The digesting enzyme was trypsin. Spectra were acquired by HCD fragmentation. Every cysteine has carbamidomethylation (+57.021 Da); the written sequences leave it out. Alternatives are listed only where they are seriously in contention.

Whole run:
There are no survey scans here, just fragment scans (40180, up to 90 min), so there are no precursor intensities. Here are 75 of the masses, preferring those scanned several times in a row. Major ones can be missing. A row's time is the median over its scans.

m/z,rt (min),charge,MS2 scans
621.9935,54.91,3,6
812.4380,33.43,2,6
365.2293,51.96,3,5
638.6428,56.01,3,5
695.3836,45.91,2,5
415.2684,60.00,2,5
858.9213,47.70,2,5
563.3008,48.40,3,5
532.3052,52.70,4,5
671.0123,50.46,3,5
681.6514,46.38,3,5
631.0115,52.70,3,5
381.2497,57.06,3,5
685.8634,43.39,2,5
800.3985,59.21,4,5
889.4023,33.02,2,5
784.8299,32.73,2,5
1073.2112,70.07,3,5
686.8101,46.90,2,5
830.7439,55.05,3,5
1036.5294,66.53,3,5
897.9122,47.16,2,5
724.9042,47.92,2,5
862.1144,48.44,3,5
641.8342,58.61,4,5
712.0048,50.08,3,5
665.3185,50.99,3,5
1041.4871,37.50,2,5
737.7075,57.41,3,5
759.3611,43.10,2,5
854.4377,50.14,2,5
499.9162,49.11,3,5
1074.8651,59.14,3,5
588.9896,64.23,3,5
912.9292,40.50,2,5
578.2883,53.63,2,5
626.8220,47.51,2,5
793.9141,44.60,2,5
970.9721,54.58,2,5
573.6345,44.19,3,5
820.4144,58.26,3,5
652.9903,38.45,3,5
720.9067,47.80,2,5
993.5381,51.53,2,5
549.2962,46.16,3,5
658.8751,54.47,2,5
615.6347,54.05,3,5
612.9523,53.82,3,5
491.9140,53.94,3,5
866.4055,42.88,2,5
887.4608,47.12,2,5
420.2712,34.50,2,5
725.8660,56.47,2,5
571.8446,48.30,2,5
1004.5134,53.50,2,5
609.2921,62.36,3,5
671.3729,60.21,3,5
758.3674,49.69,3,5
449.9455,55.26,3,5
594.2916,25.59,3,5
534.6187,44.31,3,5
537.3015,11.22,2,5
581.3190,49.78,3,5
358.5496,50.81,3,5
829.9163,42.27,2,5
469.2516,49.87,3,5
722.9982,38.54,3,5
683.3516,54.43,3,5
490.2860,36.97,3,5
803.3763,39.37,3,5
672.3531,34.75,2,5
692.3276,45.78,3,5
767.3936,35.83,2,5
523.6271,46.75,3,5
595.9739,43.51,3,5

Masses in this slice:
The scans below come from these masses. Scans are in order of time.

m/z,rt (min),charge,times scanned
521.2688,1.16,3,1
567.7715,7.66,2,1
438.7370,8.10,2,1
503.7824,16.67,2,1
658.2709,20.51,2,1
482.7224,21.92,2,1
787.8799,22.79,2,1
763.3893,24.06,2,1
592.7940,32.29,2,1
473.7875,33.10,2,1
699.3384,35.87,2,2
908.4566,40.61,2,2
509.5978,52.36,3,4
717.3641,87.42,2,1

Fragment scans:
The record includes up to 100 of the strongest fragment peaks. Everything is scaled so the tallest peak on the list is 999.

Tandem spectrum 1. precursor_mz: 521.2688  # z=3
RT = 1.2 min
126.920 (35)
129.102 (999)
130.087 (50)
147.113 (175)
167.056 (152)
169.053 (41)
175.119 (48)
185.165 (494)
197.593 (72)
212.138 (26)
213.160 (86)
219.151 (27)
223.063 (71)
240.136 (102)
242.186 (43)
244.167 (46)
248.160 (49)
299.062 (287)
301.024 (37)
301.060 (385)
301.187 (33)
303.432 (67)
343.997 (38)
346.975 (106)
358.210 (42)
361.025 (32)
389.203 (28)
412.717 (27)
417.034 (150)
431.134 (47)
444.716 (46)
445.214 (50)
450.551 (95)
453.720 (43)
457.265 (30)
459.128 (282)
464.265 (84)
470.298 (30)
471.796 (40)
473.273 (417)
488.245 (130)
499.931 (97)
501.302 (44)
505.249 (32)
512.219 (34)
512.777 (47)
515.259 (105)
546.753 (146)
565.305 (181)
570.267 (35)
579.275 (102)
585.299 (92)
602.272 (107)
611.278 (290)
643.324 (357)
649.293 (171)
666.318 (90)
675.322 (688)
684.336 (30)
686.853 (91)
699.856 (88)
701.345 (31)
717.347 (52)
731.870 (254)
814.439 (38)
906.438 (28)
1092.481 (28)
Peak annotations:
m/z 129.10: y(1)-H2O
m/z 130.09: y(1)-NH3
m/z 147.11: y(1)
m/z 185.17: a(2)
m/z 213.16: b(2)
m/z 301.19: y(3)
m/z 358.21: y(4)
m/z 389.20: y(8)++
m/z 444.72: y(9)-H2O++
m/z 445.21: y(9)-NH3++
m/z 450.55: y(13)+++
m/z 453.72: y(9)++
m/z 470.30: b(4)
m/z 488.25: y(14)+++
m/z 505.25: y(5)
m/z 515.26: precursor-H2O+++
m/z 546.75: y(11)++
m/z 579.28: y(12)-CH4SO++
m/z 585.30: y(7)-CH4SO
m/z 602.27: y(12)-H2O++
m/z 611.28: y(12)++
m/z 643.32: y(13)-CH4SO++
m/z 649.29: y(7)
m/z 666.32: y(13)-H2O++
m/z 675.32: y(13)++
m/z 731.87: y(14)++
m/z 906.44: y(9)
Ranked matches: {"VLKEGEEKGSM[Oxidation]GPGK": "99%"}

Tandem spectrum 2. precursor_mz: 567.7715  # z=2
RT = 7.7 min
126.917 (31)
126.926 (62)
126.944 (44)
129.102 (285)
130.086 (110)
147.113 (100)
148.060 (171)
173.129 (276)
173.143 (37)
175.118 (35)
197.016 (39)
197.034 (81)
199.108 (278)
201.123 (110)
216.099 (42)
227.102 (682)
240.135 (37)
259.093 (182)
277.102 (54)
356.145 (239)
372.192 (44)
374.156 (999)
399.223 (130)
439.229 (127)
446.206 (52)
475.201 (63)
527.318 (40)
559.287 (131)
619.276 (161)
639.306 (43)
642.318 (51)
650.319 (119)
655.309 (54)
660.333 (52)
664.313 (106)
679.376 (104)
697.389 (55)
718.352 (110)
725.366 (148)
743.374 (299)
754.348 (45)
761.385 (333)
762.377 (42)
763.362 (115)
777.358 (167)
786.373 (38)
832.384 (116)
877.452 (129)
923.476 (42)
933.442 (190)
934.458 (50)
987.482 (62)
Peak annotations:
m/z 148.06: y(1)
m/z 259.09: y(2)-H2O
m/z 277.10: y(2)
m/z 356.15: y(3)-H2O
m/z 372.19: b(7)-H2O++
m/z 374.16: y(3)
m/z 399.22: internal-PVTT
m/z 475.20: y(4)
m/z 559.29: b(5)
m/z 642.32: b(6)-H2O
m/z 660.33: b(6)
m/z 697.39: b(7)-CH4SO
m/z 743.37: b(7)-H2O
m/z 761.39: b(7)
m/z 923.48: b(9)-CH4SO
m/z 987.48: b(9)
Ranked matches: {"M[Oxidation]SKPVTTPEE": "90%", "MSKP[Oxidation]VTTPEE": "10%"}

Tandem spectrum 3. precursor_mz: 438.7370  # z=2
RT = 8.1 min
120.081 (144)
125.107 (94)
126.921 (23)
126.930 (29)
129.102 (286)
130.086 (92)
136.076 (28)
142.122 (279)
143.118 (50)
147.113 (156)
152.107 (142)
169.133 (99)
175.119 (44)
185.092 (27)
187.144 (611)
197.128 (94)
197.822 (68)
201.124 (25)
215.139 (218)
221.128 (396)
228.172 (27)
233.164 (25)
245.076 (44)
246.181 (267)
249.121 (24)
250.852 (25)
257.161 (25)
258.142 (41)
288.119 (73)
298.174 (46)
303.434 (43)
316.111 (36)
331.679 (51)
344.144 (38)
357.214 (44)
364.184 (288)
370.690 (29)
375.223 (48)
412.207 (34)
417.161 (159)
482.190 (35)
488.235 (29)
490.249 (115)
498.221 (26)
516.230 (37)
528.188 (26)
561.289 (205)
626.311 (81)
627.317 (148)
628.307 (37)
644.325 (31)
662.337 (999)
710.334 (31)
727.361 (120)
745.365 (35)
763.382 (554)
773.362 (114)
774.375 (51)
Peak annotations:
m/z 129.10: y(1)-H2O
m/z 130.09: y(1)-NH3
m/z 147.11: y(1)
m/z 187.14: a(2)
m/z 197.13: b(2)-H2O
m/z 215.14: b(2)
m/z 228.17: y(2)-H2O
m/z 245.08: internal-DE
m/z 246.18: y(2)
m/z 288.12: internal-TAD
m/z 298.17: b(3)-H2O
m/z 316.11: internal-ADE
m/z 344.14: internal-DEV
m/z 357.21: y(3)-H2O
m/z 375.22: y(3)
m/z 417.16: internal-TADE
m/z 490.25: y(4)
m/z 561.29: y(5)
m/z 644.33: y(6)-H2O
m/z 662.34: y(6)
m/z 745.37: y(7)-H2O
m/z 763.38: y(7)
Ranked matches: {"LTTADEVK": "99%"}

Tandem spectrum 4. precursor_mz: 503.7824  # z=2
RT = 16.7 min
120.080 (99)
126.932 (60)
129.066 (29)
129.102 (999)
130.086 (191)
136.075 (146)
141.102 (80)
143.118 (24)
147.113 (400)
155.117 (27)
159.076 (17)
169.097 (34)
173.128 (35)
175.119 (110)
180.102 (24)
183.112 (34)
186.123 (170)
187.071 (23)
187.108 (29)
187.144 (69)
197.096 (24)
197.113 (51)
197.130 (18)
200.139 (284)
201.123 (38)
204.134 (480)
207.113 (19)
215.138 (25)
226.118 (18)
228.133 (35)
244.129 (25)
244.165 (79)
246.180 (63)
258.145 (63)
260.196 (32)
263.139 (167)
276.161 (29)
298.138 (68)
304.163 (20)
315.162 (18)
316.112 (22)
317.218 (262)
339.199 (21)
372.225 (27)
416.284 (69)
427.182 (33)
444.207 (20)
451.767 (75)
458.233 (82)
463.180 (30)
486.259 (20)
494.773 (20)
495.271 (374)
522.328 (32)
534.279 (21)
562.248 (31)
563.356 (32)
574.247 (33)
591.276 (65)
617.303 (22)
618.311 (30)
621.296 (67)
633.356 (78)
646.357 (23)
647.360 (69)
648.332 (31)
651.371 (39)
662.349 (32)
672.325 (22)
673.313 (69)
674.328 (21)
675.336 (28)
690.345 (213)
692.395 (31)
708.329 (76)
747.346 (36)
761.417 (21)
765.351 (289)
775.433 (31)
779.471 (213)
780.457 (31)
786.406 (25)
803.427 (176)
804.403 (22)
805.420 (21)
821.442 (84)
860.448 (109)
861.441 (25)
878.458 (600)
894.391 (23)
Peak annotations:
m/z 120.08: immonium F
m/z 129.10: y(1)-H2O
m/z 130.09: y(1)-NH3
m/z 147.11: y(1)
m/z 159.08: internal-GE-CO
m/z 169.10: b(2)-NH3
m/z 186.12: b(2)
m/z 187.07: internal-GE
m/z 187.11: y(2)-NH3
m/z 204.13: y(2)
m/z 298.14: b(3)-NH3
m/z 315.16: b(3)
m/z 316.11: internal-GEE
m/z 317.22: y(3)
m/z 416.28: y(4)
m/z 427.18: b(4)-NH3
m/z 444.21: b(4)
m/z 463.18: internal-GEEF
m/z 494.77: precursor-H2O++
m/z 495.27: precursor-NH3++
m/z 563.36: y(5)
m/z 574.25: b(5)-NH3
m/z 591.28: b(5)
m/z 662.35: a(6)
m/z 673.31: b(6)-NH3
m/z 690.35: b(6)
m/z 692.40: y(6)
m/z 775.43: a(7)
m/z 786.41: b(7)-NH3
m/z 803.43: b(7)
m/z 821.44: y(7)
m/z 860.45: b(8)
m/z 861.44: y(8)-NH3
m/z 878.46: y(8)
Ranked matches: {"KGEEFVLGK": "99%"}

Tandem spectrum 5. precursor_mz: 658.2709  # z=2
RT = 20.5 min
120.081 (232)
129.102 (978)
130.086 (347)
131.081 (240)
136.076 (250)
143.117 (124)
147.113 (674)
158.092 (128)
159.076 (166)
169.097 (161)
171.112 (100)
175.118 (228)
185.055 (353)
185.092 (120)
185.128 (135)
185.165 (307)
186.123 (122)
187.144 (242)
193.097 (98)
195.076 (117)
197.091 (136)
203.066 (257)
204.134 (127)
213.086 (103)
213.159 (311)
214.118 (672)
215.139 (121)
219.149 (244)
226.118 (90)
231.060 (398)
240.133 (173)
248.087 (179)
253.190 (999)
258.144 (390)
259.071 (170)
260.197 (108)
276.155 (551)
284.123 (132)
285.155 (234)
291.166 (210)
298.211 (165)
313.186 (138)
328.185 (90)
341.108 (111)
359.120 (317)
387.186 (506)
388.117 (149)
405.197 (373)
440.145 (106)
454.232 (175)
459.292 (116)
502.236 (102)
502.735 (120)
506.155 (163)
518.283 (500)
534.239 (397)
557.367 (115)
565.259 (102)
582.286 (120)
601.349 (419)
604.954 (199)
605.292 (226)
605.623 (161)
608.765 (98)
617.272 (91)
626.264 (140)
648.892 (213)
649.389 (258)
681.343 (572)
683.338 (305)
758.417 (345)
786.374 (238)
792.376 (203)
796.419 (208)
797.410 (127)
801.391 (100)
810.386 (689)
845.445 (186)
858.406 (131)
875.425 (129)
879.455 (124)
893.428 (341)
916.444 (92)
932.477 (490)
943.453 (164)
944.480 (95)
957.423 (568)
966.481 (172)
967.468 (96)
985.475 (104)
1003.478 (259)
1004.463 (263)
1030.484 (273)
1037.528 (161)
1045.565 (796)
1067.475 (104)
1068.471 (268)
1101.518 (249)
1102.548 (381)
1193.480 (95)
Peak annotations:
m/z 129.10: y(1)-H2O
m/z 130.09: y(1)-NH3
m/z 136.08: immonium Y
m/z 147.11: y(1)
m/z 203.07: a(2)
m/z 231.06: b(2)
m/z 258.14: y(2)-H2O
m/z 276.16: y(2)
m/z 341.11: b(3)-H2O
m/z 359.12: b(3)
m/z 387.19: y(3)-H2O
m/z 405.20: y(3)
m/z 440.15: internal-M[Oxidation]EY
m/z 506.16: b(4)
m/z 518.28: y(4)
m/z 534.24: y(8)-H2O++
m/z 681.34: y(5)
m/z 792.38: y(6)-H2O
m/z 810.39: y(6)
m/z 893.43: y(7)-CH4SO
m/z 957.42: y(7)
m/z 1067.48: y(8)-H2O
Ranked matches: {"DDQM[Oxidation]EYLEEK": "99%"}

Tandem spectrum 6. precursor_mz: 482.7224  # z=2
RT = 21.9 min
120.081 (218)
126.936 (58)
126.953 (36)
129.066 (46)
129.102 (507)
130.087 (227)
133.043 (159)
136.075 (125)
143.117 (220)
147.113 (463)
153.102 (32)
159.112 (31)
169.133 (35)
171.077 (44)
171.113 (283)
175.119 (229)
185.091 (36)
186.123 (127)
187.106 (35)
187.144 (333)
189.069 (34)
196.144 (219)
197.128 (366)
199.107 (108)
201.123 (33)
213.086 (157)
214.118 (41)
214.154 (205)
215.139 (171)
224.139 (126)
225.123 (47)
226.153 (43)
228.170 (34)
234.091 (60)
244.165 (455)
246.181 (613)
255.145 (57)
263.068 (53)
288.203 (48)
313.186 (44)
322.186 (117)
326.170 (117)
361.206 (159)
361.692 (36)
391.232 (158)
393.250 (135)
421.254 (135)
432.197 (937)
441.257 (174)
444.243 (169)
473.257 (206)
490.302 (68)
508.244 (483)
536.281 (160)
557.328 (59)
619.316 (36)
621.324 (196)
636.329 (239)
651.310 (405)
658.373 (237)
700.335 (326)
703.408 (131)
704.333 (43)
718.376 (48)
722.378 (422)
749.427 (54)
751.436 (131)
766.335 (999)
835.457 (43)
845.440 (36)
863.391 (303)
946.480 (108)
Peak annotations:
m/z 120.08: immonium F
m/z 171.11: a(2)
m/z 175.12: y(1)
m/z 199.11: b(2)
m/z 322.19: y(2)
m/z 421.25: y(3)
m/z 432.20: y(7)++
m/z 536.28: y(4)
m/z 651.31: y(5)
m/z 766.34: y(6)
m/z 863.39: y(7)
Ranked matches: {"TPDDDVFR": "99%"}

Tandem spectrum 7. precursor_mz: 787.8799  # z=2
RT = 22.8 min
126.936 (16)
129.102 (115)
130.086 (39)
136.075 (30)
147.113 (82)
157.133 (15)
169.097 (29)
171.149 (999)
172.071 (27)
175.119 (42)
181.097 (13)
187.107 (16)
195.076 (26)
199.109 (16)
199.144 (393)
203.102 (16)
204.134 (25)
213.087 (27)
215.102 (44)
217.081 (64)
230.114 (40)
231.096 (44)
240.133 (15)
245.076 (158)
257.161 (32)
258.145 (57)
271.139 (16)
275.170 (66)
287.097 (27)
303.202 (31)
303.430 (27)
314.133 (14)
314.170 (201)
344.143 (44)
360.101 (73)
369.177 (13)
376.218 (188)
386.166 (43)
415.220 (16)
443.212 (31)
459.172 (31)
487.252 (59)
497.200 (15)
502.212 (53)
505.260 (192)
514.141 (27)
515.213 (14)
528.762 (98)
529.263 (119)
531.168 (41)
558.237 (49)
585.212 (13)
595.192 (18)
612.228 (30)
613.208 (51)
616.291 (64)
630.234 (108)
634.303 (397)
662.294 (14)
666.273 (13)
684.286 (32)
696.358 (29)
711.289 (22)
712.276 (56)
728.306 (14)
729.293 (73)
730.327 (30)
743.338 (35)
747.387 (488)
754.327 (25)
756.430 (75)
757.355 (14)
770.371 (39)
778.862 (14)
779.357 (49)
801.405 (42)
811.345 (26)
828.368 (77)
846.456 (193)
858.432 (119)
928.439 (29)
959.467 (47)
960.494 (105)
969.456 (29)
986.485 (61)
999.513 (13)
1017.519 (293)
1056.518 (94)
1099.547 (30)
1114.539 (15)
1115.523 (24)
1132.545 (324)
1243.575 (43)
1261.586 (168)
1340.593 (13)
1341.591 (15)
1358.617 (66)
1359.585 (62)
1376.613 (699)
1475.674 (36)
Peak annotations:
m/z 129.10: y(1)-H2O
m/z 130.09: y(1)-NH3
m/z 147.11: y(1)
m/z 171.15: a(2)
m/z 172.07: internal-GN
m/z 187.11: internal-VD-CO
m/z 199.14: b(2)
m/z 203.10: internal-ET-CO
m/z 213.09: internal-ET-H2O
m/z 215.10: internal-VD
m/z 217.08: internal-DE-CO
m/z 230.11: internal-TQ
m/z 231.10: internal-ET
m/z 245.08: internal-DE
m/z 257.16: y(2)-H2O
m/z 258.15: y(2)-NH3
m/z 271.14: internal-GNV
m/z 275.17: y(2)
m/z 287.10: internal-DGN
m/z 314.17: b(3)
m/z 344.14: internal-VDE
m/z 360.10: internal-DED
m/z 376.22: y(3)
m/z 386.17: internal-DGNV
m/z 415.22: y(7)-NH3++
m/z 443.21: b(4)
m/z 459.17: internal-VDED
m/z 487.25: y(4)-H2O
m/z 505.26: y(4)
m/z 558.24: b(5)
m/z 616.29: y(5)-H2O
m/z 634.30: y(5)
m/z 711.29: b(7)-H2O
m/z 712.28: b(7)-NH3
m/z 747.39: y(6)
m/z 811.35: b(8)-NH3
m/z 828.37: b(8)
m/z 846.46: y(7)
m/z 960.49: y(8)
m/z 999.51: y(9)-H2O
m/z 1017.52: y(9)
m/z 1114.54: y(10)-H2O
m/z 1115.52: y(10)-NH3
m/z 1132.55: y(10)
m/z 1243.58: y(11)-H2O
m/z 1261.59: y(11)
m/z 1359.59: y(12)-NH3
m/z 1376.61: y(12)
m/z 1475.67: y(13)
Ranked matches: {"VVDEDGNVIEETQK": "99%"}

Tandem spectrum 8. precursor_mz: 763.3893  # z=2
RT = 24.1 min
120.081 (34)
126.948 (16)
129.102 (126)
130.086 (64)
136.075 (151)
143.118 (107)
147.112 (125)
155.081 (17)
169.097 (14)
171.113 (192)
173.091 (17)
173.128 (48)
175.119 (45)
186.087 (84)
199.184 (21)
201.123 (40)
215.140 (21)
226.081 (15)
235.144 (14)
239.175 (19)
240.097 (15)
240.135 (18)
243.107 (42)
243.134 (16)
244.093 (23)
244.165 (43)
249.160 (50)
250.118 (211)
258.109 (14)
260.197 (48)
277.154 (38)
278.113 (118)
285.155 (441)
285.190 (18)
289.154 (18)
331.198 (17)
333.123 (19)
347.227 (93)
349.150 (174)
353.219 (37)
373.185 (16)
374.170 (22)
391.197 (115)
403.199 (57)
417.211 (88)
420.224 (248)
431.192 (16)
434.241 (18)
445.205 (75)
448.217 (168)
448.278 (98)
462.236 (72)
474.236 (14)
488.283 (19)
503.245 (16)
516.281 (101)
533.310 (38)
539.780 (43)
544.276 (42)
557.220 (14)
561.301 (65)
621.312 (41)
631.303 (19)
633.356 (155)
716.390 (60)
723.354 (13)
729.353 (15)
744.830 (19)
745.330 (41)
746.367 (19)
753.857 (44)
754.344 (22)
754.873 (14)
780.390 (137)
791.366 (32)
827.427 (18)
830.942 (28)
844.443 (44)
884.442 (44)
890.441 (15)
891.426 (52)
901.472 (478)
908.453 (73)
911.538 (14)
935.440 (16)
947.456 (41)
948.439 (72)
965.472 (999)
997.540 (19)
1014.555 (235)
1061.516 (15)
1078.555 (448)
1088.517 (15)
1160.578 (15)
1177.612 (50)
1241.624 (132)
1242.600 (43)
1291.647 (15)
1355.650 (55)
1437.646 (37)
Peak annotations:
m/z 129.10: y(1)-H2O
m/z 130.09: y(1)-NH3
m/z 136.08: immonium Y
m/z 143.12: a(2)
m/z 147.11: y(1)
m/z 171.11: b(2)
m/z 173.13: internal-SL-CO
m/z 186.09: internal-AN
m/z 201.12: internal-SL
m/z 249.16: internal-YL-CO
m/z 250.12: internal-NY-CO
m/z 260.20: y(2)
m/z 277.15: internal-YL
m/z 278.11: internal-NY
m/z 285.16: b(3)
m/z 333.12: internal-GQM[Oxidation]
m/z 347.23: y(3)
m/z 349.15: internal-ANY
m/z 391.20: internal-NYL
m/z 420.22: a(4)
m/z 431.19: b(4)-NH3
m/z 448.22: b(4)
m/z 448.28: y(4)
m/z 462.24: internal-ANYL
m/z 474.24: y(9)-H2O++
m/z 533.31: a(5)
m/z 539.78: y(10)++
m/z 544.28: b(5)-NH3
m/z 561.30: b(5)
m/z 621.31: y(11)++
m/z 633.36: y(6)
m/z 716.39: y(7)-CH4SO
m/z 729.35: b(7)-NH3
m/z 754.87: precursor-NH3++
m/z 780.39: y(7)
m/z 890.44: y(8)-H2O
m/z 891.43: y(8)-NH3
m/z 901.47: y(9)-CH4SO
m/z 908.45: y(8)
m/z 947.46: y(9)-H2O
m/z 948.44: y(9)-NH3
m/z 965.47: y(9)
m/z 1014.56: y(10)-CH4SO
m/z 1061.52: y(10)-NH3
m/z 1078.56: y(10)
m/z 1177.61: y(11)-CH4SO
m/z 1241.62: y(11)
m/z 1355.65: y(12)
Ranked matches: {"VANYLGQM[Oxidation]GQTSLK": "99%"}

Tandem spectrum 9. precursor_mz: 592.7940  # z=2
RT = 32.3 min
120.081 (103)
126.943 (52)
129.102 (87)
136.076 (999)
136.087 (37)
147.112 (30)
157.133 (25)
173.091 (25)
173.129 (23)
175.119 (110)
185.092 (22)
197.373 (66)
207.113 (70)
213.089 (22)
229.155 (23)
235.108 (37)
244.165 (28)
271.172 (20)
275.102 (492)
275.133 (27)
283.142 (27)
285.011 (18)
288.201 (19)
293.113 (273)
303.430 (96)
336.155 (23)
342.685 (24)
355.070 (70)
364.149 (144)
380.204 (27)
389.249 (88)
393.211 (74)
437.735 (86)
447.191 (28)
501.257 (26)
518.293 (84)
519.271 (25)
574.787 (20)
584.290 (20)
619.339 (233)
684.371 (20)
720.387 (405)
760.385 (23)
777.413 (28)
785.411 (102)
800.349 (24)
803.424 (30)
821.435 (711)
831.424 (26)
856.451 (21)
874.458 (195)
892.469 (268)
Peak annotations:
m/z 136.08: immonium Y
m/z 173.09: internal-AT
m/z 175.12: y(1)
m/z 207.11: internal-YA-CO
m/z 235.11: internal-YA
m/z 271.17: y(2)-NH3
m/z 275.10: b(2)-H2O
m/z 288.20: y(2)
m/z 293.11: b(2)
m/z 336.16: a(3)
m/z 364.15: b(3)
m/z 389.25: y(3)
m/z 437.74: y(8)-H2O++
m/z 447.19: b(4)-H2O
m/z 518.29: y(4)
m/z 619.34: y(5)
m/z 720.39: y(6)
m/z 803.42: y(7)-H2O
m/z 821.44: y(7)
m/z 874.46: y(8)-H2O
m/z 892.47: y(8)
Ranked matches: {"[Acetyl]-SYATTTETLR": "99%"}

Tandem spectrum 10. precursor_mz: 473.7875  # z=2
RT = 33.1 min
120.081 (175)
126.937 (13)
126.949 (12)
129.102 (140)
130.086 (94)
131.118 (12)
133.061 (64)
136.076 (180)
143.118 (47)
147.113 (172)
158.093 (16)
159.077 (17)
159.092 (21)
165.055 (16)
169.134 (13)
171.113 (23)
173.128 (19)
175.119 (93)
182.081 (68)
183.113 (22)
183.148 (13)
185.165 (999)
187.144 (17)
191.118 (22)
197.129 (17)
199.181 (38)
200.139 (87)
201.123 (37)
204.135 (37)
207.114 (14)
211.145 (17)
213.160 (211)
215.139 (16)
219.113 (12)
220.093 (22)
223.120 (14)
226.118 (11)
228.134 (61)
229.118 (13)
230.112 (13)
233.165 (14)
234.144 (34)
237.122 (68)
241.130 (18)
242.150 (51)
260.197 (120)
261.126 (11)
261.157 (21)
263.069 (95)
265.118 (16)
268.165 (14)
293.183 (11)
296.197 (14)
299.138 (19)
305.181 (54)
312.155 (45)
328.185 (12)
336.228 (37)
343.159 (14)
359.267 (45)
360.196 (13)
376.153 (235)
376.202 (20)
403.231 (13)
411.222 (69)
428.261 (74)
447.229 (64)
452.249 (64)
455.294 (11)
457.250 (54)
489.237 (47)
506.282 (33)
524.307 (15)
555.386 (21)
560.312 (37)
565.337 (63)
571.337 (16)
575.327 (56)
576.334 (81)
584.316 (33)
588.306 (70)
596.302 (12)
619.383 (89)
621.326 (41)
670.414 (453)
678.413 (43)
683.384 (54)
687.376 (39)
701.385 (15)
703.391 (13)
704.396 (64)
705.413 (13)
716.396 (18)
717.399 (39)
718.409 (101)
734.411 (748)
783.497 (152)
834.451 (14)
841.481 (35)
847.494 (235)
Peak annotations:
m/z 129.10: y(1)-H2O
m/z 130.09: y(1)-NH3
m/z 147.11: y(1)
m/z 185.17: a(2)
m/z 201.12: internal-ID-CO
m/z 213.16: b(2)
m/z 229.12: internal-ID
m/z 260.20: y(2)
m/z 261.13: internal-M[Oxidation]L
m/z 263.07: internal-DM[Oxidation]
m/z 328.19: b(3)
m/z 359.27: y(3)
m/z 360.20: internal-M[Oxidation]LV
m/z 376.15: internal-IDM[Oxidation]
m/z 411.22: b(4)-CH4SO
m/z 489.24: internal-IDM[Oxidation]L
m/z 524.31: b(5)-CH4SO
m/z 555.39: y(5)-CH4SO
m/z 560.31: a(5)
m/z 588.31: b(5)
m/z 619.38: y(5)
m/z 670.41: y(6)-CH4SO
m/z 687.38: b(6)
m/z 716.40: y(6)-H2O
m/z 734.41: y(6)
m/z 783.50: y(7)-CH4SO
m/z 847.49: y(7)
Ranked matches: {"VIDM[Oxidation]LVIK": "99%"}

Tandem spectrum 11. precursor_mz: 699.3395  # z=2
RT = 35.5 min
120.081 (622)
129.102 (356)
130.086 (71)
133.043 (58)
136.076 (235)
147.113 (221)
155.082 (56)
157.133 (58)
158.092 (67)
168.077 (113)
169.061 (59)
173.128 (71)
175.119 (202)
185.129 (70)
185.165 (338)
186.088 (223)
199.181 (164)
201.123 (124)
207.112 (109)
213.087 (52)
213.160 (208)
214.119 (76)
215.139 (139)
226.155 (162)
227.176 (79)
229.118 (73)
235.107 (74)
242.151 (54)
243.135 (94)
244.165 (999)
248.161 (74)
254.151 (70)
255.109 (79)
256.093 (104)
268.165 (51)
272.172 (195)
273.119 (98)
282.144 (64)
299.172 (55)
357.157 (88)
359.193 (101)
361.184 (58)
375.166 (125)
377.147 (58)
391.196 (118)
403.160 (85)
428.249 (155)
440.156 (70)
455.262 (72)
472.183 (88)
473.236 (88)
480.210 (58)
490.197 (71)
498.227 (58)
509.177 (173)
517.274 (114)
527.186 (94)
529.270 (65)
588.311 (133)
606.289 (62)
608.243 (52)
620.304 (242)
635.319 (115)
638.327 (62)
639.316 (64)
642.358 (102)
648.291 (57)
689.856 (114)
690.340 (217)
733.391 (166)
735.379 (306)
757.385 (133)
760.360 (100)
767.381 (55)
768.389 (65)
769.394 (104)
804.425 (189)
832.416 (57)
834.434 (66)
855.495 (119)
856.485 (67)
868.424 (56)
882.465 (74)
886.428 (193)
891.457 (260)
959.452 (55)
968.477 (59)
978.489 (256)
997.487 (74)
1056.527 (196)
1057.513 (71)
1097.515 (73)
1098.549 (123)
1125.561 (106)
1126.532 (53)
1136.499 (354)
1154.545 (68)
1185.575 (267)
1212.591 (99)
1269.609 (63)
Peak annotations:
m/z 120.08: immonium F
m/z 129.10: y(1)-H2O
m/z 130.09: y(1)-NH3
m/z 147.11: y(1)
m/z 157.13: internal-AL-CO
m/z 158.09: a(2)
m/z 168.08: b(2)-H2O
m/z 169.06: b(2)-NH3
m/z 185.13: internal-AL
m/z 186.09: b(2)
m/z 207.11: internal-SF-CO
m/z 213.09: internal-DP
m/z 226.16: y(2)-H2O
m/z 235.11: internal-SF
m/z 244.17: y(2)
m/z 255.11: b(3)-H2O
m/z 256.09: b(3)-NH3
m/z 273.12: b(3)
m/z 359.19: y(3)
m/z 377.15: internal-FND
m/z 403.16: b(4)-NH3
m/z 473.24: y(4)
m/z 490.20: b(5)-NH3
m/z 620.30: y(5)
m/z 690.34: precursor-H2O++
m/z 733.39: y(6)
m/z 760.36: b(8)-H2O
m/z 804.43: y(7)
m/z 891.46: y(8)
m/z 978.49: y(9)
m/z 1125.56: y(10)
m/z 1136.50: b(11)-H2O
m/z 1212.59: y(11)
m/z 1269.61: y(12)
Ranked matches: {"QGSFSSALFNDPK": "99%"}

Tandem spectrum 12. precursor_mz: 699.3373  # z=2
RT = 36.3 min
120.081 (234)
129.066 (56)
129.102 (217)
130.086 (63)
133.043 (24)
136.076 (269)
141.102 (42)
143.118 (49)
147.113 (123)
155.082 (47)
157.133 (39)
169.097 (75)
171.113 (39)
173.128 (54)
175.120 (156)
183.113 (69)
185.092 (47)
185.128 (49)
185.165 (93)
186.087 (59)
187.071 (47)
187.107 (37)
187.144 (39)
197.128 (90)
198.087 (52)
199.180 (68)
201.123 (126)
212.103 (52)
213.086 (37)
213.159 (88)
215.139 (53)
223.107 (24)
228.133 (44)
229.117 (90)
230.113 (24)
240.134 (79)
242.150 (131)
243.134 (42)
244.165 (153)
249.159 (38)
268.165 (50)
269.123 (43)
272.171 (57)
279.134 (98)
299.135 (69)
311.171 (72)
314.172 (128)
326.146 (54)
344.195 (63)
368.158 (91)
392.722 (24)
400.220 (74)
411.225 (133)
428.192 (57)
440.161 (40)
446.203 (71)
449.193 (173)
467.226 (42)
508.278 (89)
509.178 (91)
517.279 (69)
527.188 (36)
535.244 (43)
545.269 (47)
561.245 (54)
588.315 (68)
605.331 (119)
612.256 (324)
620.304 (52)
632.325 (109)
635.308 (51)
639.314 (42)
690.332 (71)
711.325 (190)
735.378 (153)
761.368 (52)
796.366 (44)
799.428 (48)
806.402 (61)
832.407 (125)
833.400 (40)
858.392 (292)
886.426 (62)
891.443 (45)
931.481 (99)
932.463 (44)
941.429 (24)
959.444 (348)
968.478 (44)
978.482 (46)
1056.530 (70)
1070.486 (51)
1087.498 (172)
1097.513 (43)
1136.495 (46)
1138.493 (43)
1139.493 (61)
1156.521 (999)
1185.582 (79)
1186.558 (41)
The same precursor as scan 11. Recurring here: that scan's b(2), y(1), y(2), y(5) and y(9).
Peak annotations:
m/z 120.08: immonium F
m/z 129.10: y(1)-H2O
m/z 130.09: y(1)-NH3
m/z 147.11: y(1)
m/z 186.09: b(2)
m/z 244.17: y(2)
m/z 620.30: y(5)
m/z 635.31: y(12)++
m/z 690.33: precursor-H2O++
m/z 978.48: y(9)
m/z 1136.50: b(11)-H2O
Ranked matches: {"QGSFSSALFNDPK": "90%"}

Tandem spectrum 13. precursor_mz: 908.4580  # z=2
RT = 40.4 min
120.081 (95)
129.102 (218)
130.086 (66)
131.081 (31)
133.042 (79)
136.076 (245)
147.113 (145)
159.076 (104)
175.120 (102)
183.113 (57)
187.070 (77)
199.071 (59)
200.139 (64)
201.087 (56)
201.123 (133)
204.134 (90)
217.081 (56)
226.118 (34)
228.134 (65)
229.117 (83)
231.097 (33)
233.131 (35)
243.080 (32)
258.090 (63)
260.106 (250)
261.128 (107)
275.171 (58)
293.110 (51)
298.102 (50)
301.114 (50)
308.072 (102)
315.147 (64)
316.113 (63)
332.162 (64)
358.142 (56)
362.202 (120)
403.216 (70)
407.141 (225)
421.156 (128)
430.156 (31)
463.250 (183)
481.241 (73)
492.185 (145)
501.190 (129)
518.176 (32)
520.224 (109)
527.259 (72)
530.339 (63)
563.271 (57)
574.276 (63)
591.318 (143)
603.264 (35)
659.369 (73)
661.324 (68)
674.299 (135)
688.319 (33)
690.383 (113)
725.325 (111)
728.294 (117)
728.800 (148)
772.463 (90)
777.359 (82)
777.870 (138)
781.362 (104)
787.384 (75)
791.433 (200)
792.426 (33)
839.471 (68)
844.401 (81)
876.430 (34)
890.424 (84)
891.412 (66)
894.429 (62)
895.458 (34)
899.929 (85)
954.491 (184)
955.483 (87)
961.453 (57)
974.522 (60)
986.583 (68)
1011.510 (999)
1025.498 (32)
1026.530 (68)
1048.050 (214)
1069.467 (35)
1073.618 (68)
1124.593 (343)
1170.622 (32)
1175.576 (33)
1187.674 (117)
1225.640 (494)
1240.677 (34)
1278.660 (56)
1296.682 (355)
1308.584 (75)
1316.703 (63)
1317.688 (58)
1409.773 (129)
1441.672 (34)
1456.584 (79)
Peak annotations:
m/z 129.10: y(1)-H2O
m/z 130.09: y(1)-NH3
m/z 133.04: immonium C(cam)
m/z 136.08: immonium Y
m/z 147.11: y(1)
m/z 200.14: y(2)-H2O
m/z 201.12: y(2)-NH3
m/z 228.13: internal-VQ
m/z 233.13: internal-M[Oxidation]L-CO
m/z 260.11: b(2)
m/z 261.13: internal-M[Oxidation]L
m/z 275.17: y(3)
m/z 308.07: internal-CM[Oxidation]
m/z 332.16: internal-M[Oxidation]LA
m/z 362.20: y(4)
m/z 407.14: b(3)
m/z 421.16: internal-CM[Oxidation]L
m/z 463.25: y(5)
m/z 520.22: b(4)
m/z 574.28: y(6)-NH3
m/z 591.32: y(6)
m/z 674.30: b(6)-H2O
m/z 690.38: y(7)
m/z 787.38: b(7)-H2O
m/z 791.43: y(8)
m/z 844.40: b(8)-H2O
m/z 899.93: precursor-NH3++
m/z 954.49: y(9)
m/z 1011.51: y(10)
m/z 1124.59: y(11)
m/z 1225.64: y(12)
m/z 1278.66: y(13)-H2O
m/z 1296.68: y(13)
m/z 1409.77: y(14)
Ranked matches: {"VCM[Oxidation]LATLGYTVQTSGAK": "90%"}

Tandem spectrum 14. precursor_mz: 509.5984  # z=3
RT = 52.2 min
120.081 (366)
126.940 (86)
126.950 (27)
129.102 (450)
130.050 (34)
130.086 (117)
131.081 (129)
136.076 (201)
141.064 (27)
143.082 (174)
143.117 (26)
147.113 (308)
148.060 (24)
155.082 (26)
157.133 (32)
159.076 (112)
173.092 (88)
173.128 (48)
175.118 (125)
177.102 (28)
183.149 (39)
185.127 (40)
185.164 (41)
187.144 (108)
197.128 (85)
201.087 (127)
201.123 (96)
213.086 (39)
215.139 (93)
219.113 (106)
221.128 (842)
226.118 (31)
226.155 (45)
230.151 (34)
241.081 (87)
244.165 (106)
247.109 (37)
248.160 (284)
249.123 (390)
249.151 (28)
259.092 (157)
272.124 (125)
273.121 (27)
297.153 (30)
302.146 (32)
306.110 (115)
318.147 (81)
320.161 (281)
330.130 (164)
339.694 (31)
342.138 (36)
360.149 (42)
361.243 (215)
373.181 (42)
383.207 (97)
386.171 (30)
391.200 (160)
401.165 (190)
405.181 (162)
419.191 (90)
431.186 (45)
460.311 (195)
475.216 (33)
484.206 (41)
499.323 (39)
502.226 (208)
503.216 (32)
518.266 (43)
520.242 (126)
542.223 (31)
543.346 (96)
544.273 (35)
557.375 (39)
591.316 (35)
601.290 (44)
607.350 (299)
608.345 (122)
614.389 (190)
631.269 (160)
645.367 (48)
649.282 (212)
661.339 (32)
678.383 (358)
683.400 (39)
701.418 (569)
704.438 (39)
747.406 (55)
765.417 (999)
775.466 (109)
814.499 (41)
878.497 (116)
Peak annotations:
m/z 120.08: immonium F
m/z 129.10: y(1)-H2O
m/z 130.09: y(1)-NH3
m/z 131.08: internal-SA-CO
m/z 141.06: internal-SA-H2O
m/z 143.08: internal-AA
m/z 147.11: y(1)
m/z 159.08: internal-SA
m/z 173.09: internal-AE-CO
m/z 173.13: internal-IS-CO
m/z 187.14: internal-LT-CO
m/z 197.13: internal-LT-H2O
m/z 201.09: internal-AE
m/z 201.12: internal-IS
m/z 215.14: internal-LT
m/z 219.11: internal-FA
m/z 221.13: a(2)
m/z 230.15: y(2)-H2O
m/z 241.08: internal-EE-H2O
m/z 247.11: internal-M[Oxidation]V
m/z 248.16: y(2)
m/z 249.12: b(2)
m/z 259.09: internal-EE
m/z 272.12: internal-AAE
m/z 302.15: b(3)-H2O
m/z 306.11: internal-SAM[Oxidation]
m/z 318.15: internal-AM[Oxidation]V
m/z 320.16: b(3)
m/z 330.13: internal-AEE
m/z 339.69: y(6)++
m/z 361.24: y(3)
m/z 373.18: b(4)-H2O
m/z 383.21: y(7)++
m/z 391.20: b(4)
m/z 401.17: internal-AAEE
m/z 405.18: internal-SAM[Oxidation]V
m/z 419.19: internal-FAAE
m/z 460.31: y(4)
m/z 502.23: b(5)-H2O
m/z 520.24: b(5)
m/z 543.35: y(5)-CH4SO
m/z 607.35: y(5)
m/z 614.39: y(6)-CH4SO
m/z 631.27: b(6)-H2O
m/z 649.28: b(6)
m/z 678.38: y(6)
m/z 701.42: y(7)-CH4SO
m/z 747.41: y(7)-H2O
m/z 765.42: y(7)
m/z 814.50: y(8)-CH4SO
m/z 878.50: y(8)
Ranked matches: {"TFAAEEISAM[Oxidation]VLTK": "99%"}

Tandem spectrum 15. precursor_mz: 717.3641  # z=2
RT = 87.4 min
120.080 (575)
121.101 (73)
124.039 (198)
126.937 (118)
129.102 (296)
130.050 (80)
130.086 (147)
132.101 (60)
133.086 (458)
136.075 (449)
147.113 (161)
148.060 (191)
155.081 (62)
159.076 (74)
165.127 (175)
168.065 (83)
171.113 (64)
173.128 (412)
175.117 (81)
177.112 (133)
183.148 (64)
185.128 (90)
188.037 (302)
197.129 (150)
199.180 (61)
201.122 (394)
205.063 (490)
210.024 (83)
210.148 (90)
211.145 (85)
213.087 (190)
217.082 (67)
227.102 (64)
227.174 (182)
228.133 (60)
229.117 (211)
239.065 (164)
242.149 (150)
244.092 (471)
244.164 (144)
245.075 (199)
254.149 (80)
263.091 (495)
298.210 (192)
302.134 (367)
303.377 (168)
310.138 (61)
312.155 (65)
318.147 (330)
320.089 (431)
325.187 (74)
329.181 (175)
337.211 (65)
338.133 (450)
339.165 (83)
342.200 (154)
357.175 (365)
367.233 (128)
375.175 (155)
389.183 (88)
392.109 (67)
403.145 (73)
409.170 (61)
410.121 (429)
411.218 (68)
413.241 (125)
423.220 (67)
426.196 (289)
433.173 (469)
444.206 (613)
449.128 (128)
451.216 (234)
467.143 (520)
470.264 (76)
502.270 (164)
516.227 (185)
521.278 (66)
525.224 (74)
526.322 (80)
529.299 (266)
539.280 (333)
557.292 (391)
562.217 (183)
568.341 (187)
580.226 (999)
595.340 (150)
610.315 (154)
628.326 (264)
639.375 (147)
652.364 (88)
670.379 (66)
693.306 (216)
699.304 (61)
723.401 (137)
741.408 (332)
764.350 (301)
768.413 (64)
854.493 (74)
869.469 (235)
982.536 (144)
Peak annotations:
m/z 130.05: y(1)-H2O
m/z 148.06: y(1)
m/z 173.13: a(2)
m/z 201.12: b(2)
m/z 245.08: y(2)-H2O
m/z 263.09: y(2)
m/z 298.21: internal-IIA
m/z 312.16: b(3)-NH3
m/z 318.15: internal-LGM[Oxidation]
m/z 320.09: internal-GM[Oxidation]D
m/z 329.18: b(3)
m/z 342.20: internal-DII
m/z 357.18: internal-LQD
m/z 392.11: y(3)-H2O
m/z 403.15: y(4)-CH4SO
m/z 410.12: y(3)
m/z 413.24: internal-DIIA
m/z 426.20: b(4)-H2O
m/z 433.17: internal-LGM[Oxidation]D
m/z 444.21: b(4)
m/z 449.13: y(4)-H2O
m/z 467.14: y(4)
m/z 516.23: y(5)-CH4SO
m/z 529.30: a(5)
m/z 539.28: b(5)-H2O
m/z 557.29: b(5)
m/z 562.22: y(5)-H2O
m/z 580.23: y(5)
m/z 652.36: b(6)-H2O
m/z 670.38: b(6)
m/z 693.31: y(6)
m/z 723.40: b(7)-H2O
m/z 741.41: b(7)
m/z 764.35: y(7)
m/z 854.49: b(8)
Ranked matches: {"SLQDIIAILGM[Oxidation]DE": "99%"}

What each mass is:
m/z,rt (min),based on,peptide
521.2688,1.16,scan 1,VLKEGEEKGSM[Oxidation]GPGK
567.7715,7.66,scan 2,M[Oxidation]SKPVTTPEE (site uncertain)
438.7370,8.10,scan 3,LTTADEVK
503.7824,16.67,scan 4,KGEEFVLGK
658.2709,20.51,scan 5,DDQM[Oxidation]EYLEEK
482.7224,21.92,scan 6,TPDDDVFR
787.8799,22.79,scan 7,VVDEDGNVIEETQK
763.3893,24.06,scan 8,VANYLGQM[Oxidation]GQTSLK
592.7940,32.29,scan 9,[Acetyl]-SYATTTETLR
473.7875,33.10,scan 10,VIDM[Oxidation]LVIK
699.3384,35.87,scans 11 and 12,QGSFSSALFNDPK
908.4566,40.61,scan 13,VCM[Oxidation]LATLGYTVQTSGAK
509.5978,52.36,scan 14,TFAAEEISAM[Oxidation]VLTK
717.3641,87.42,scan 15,SLQDIIAILGM[Oxidation]DE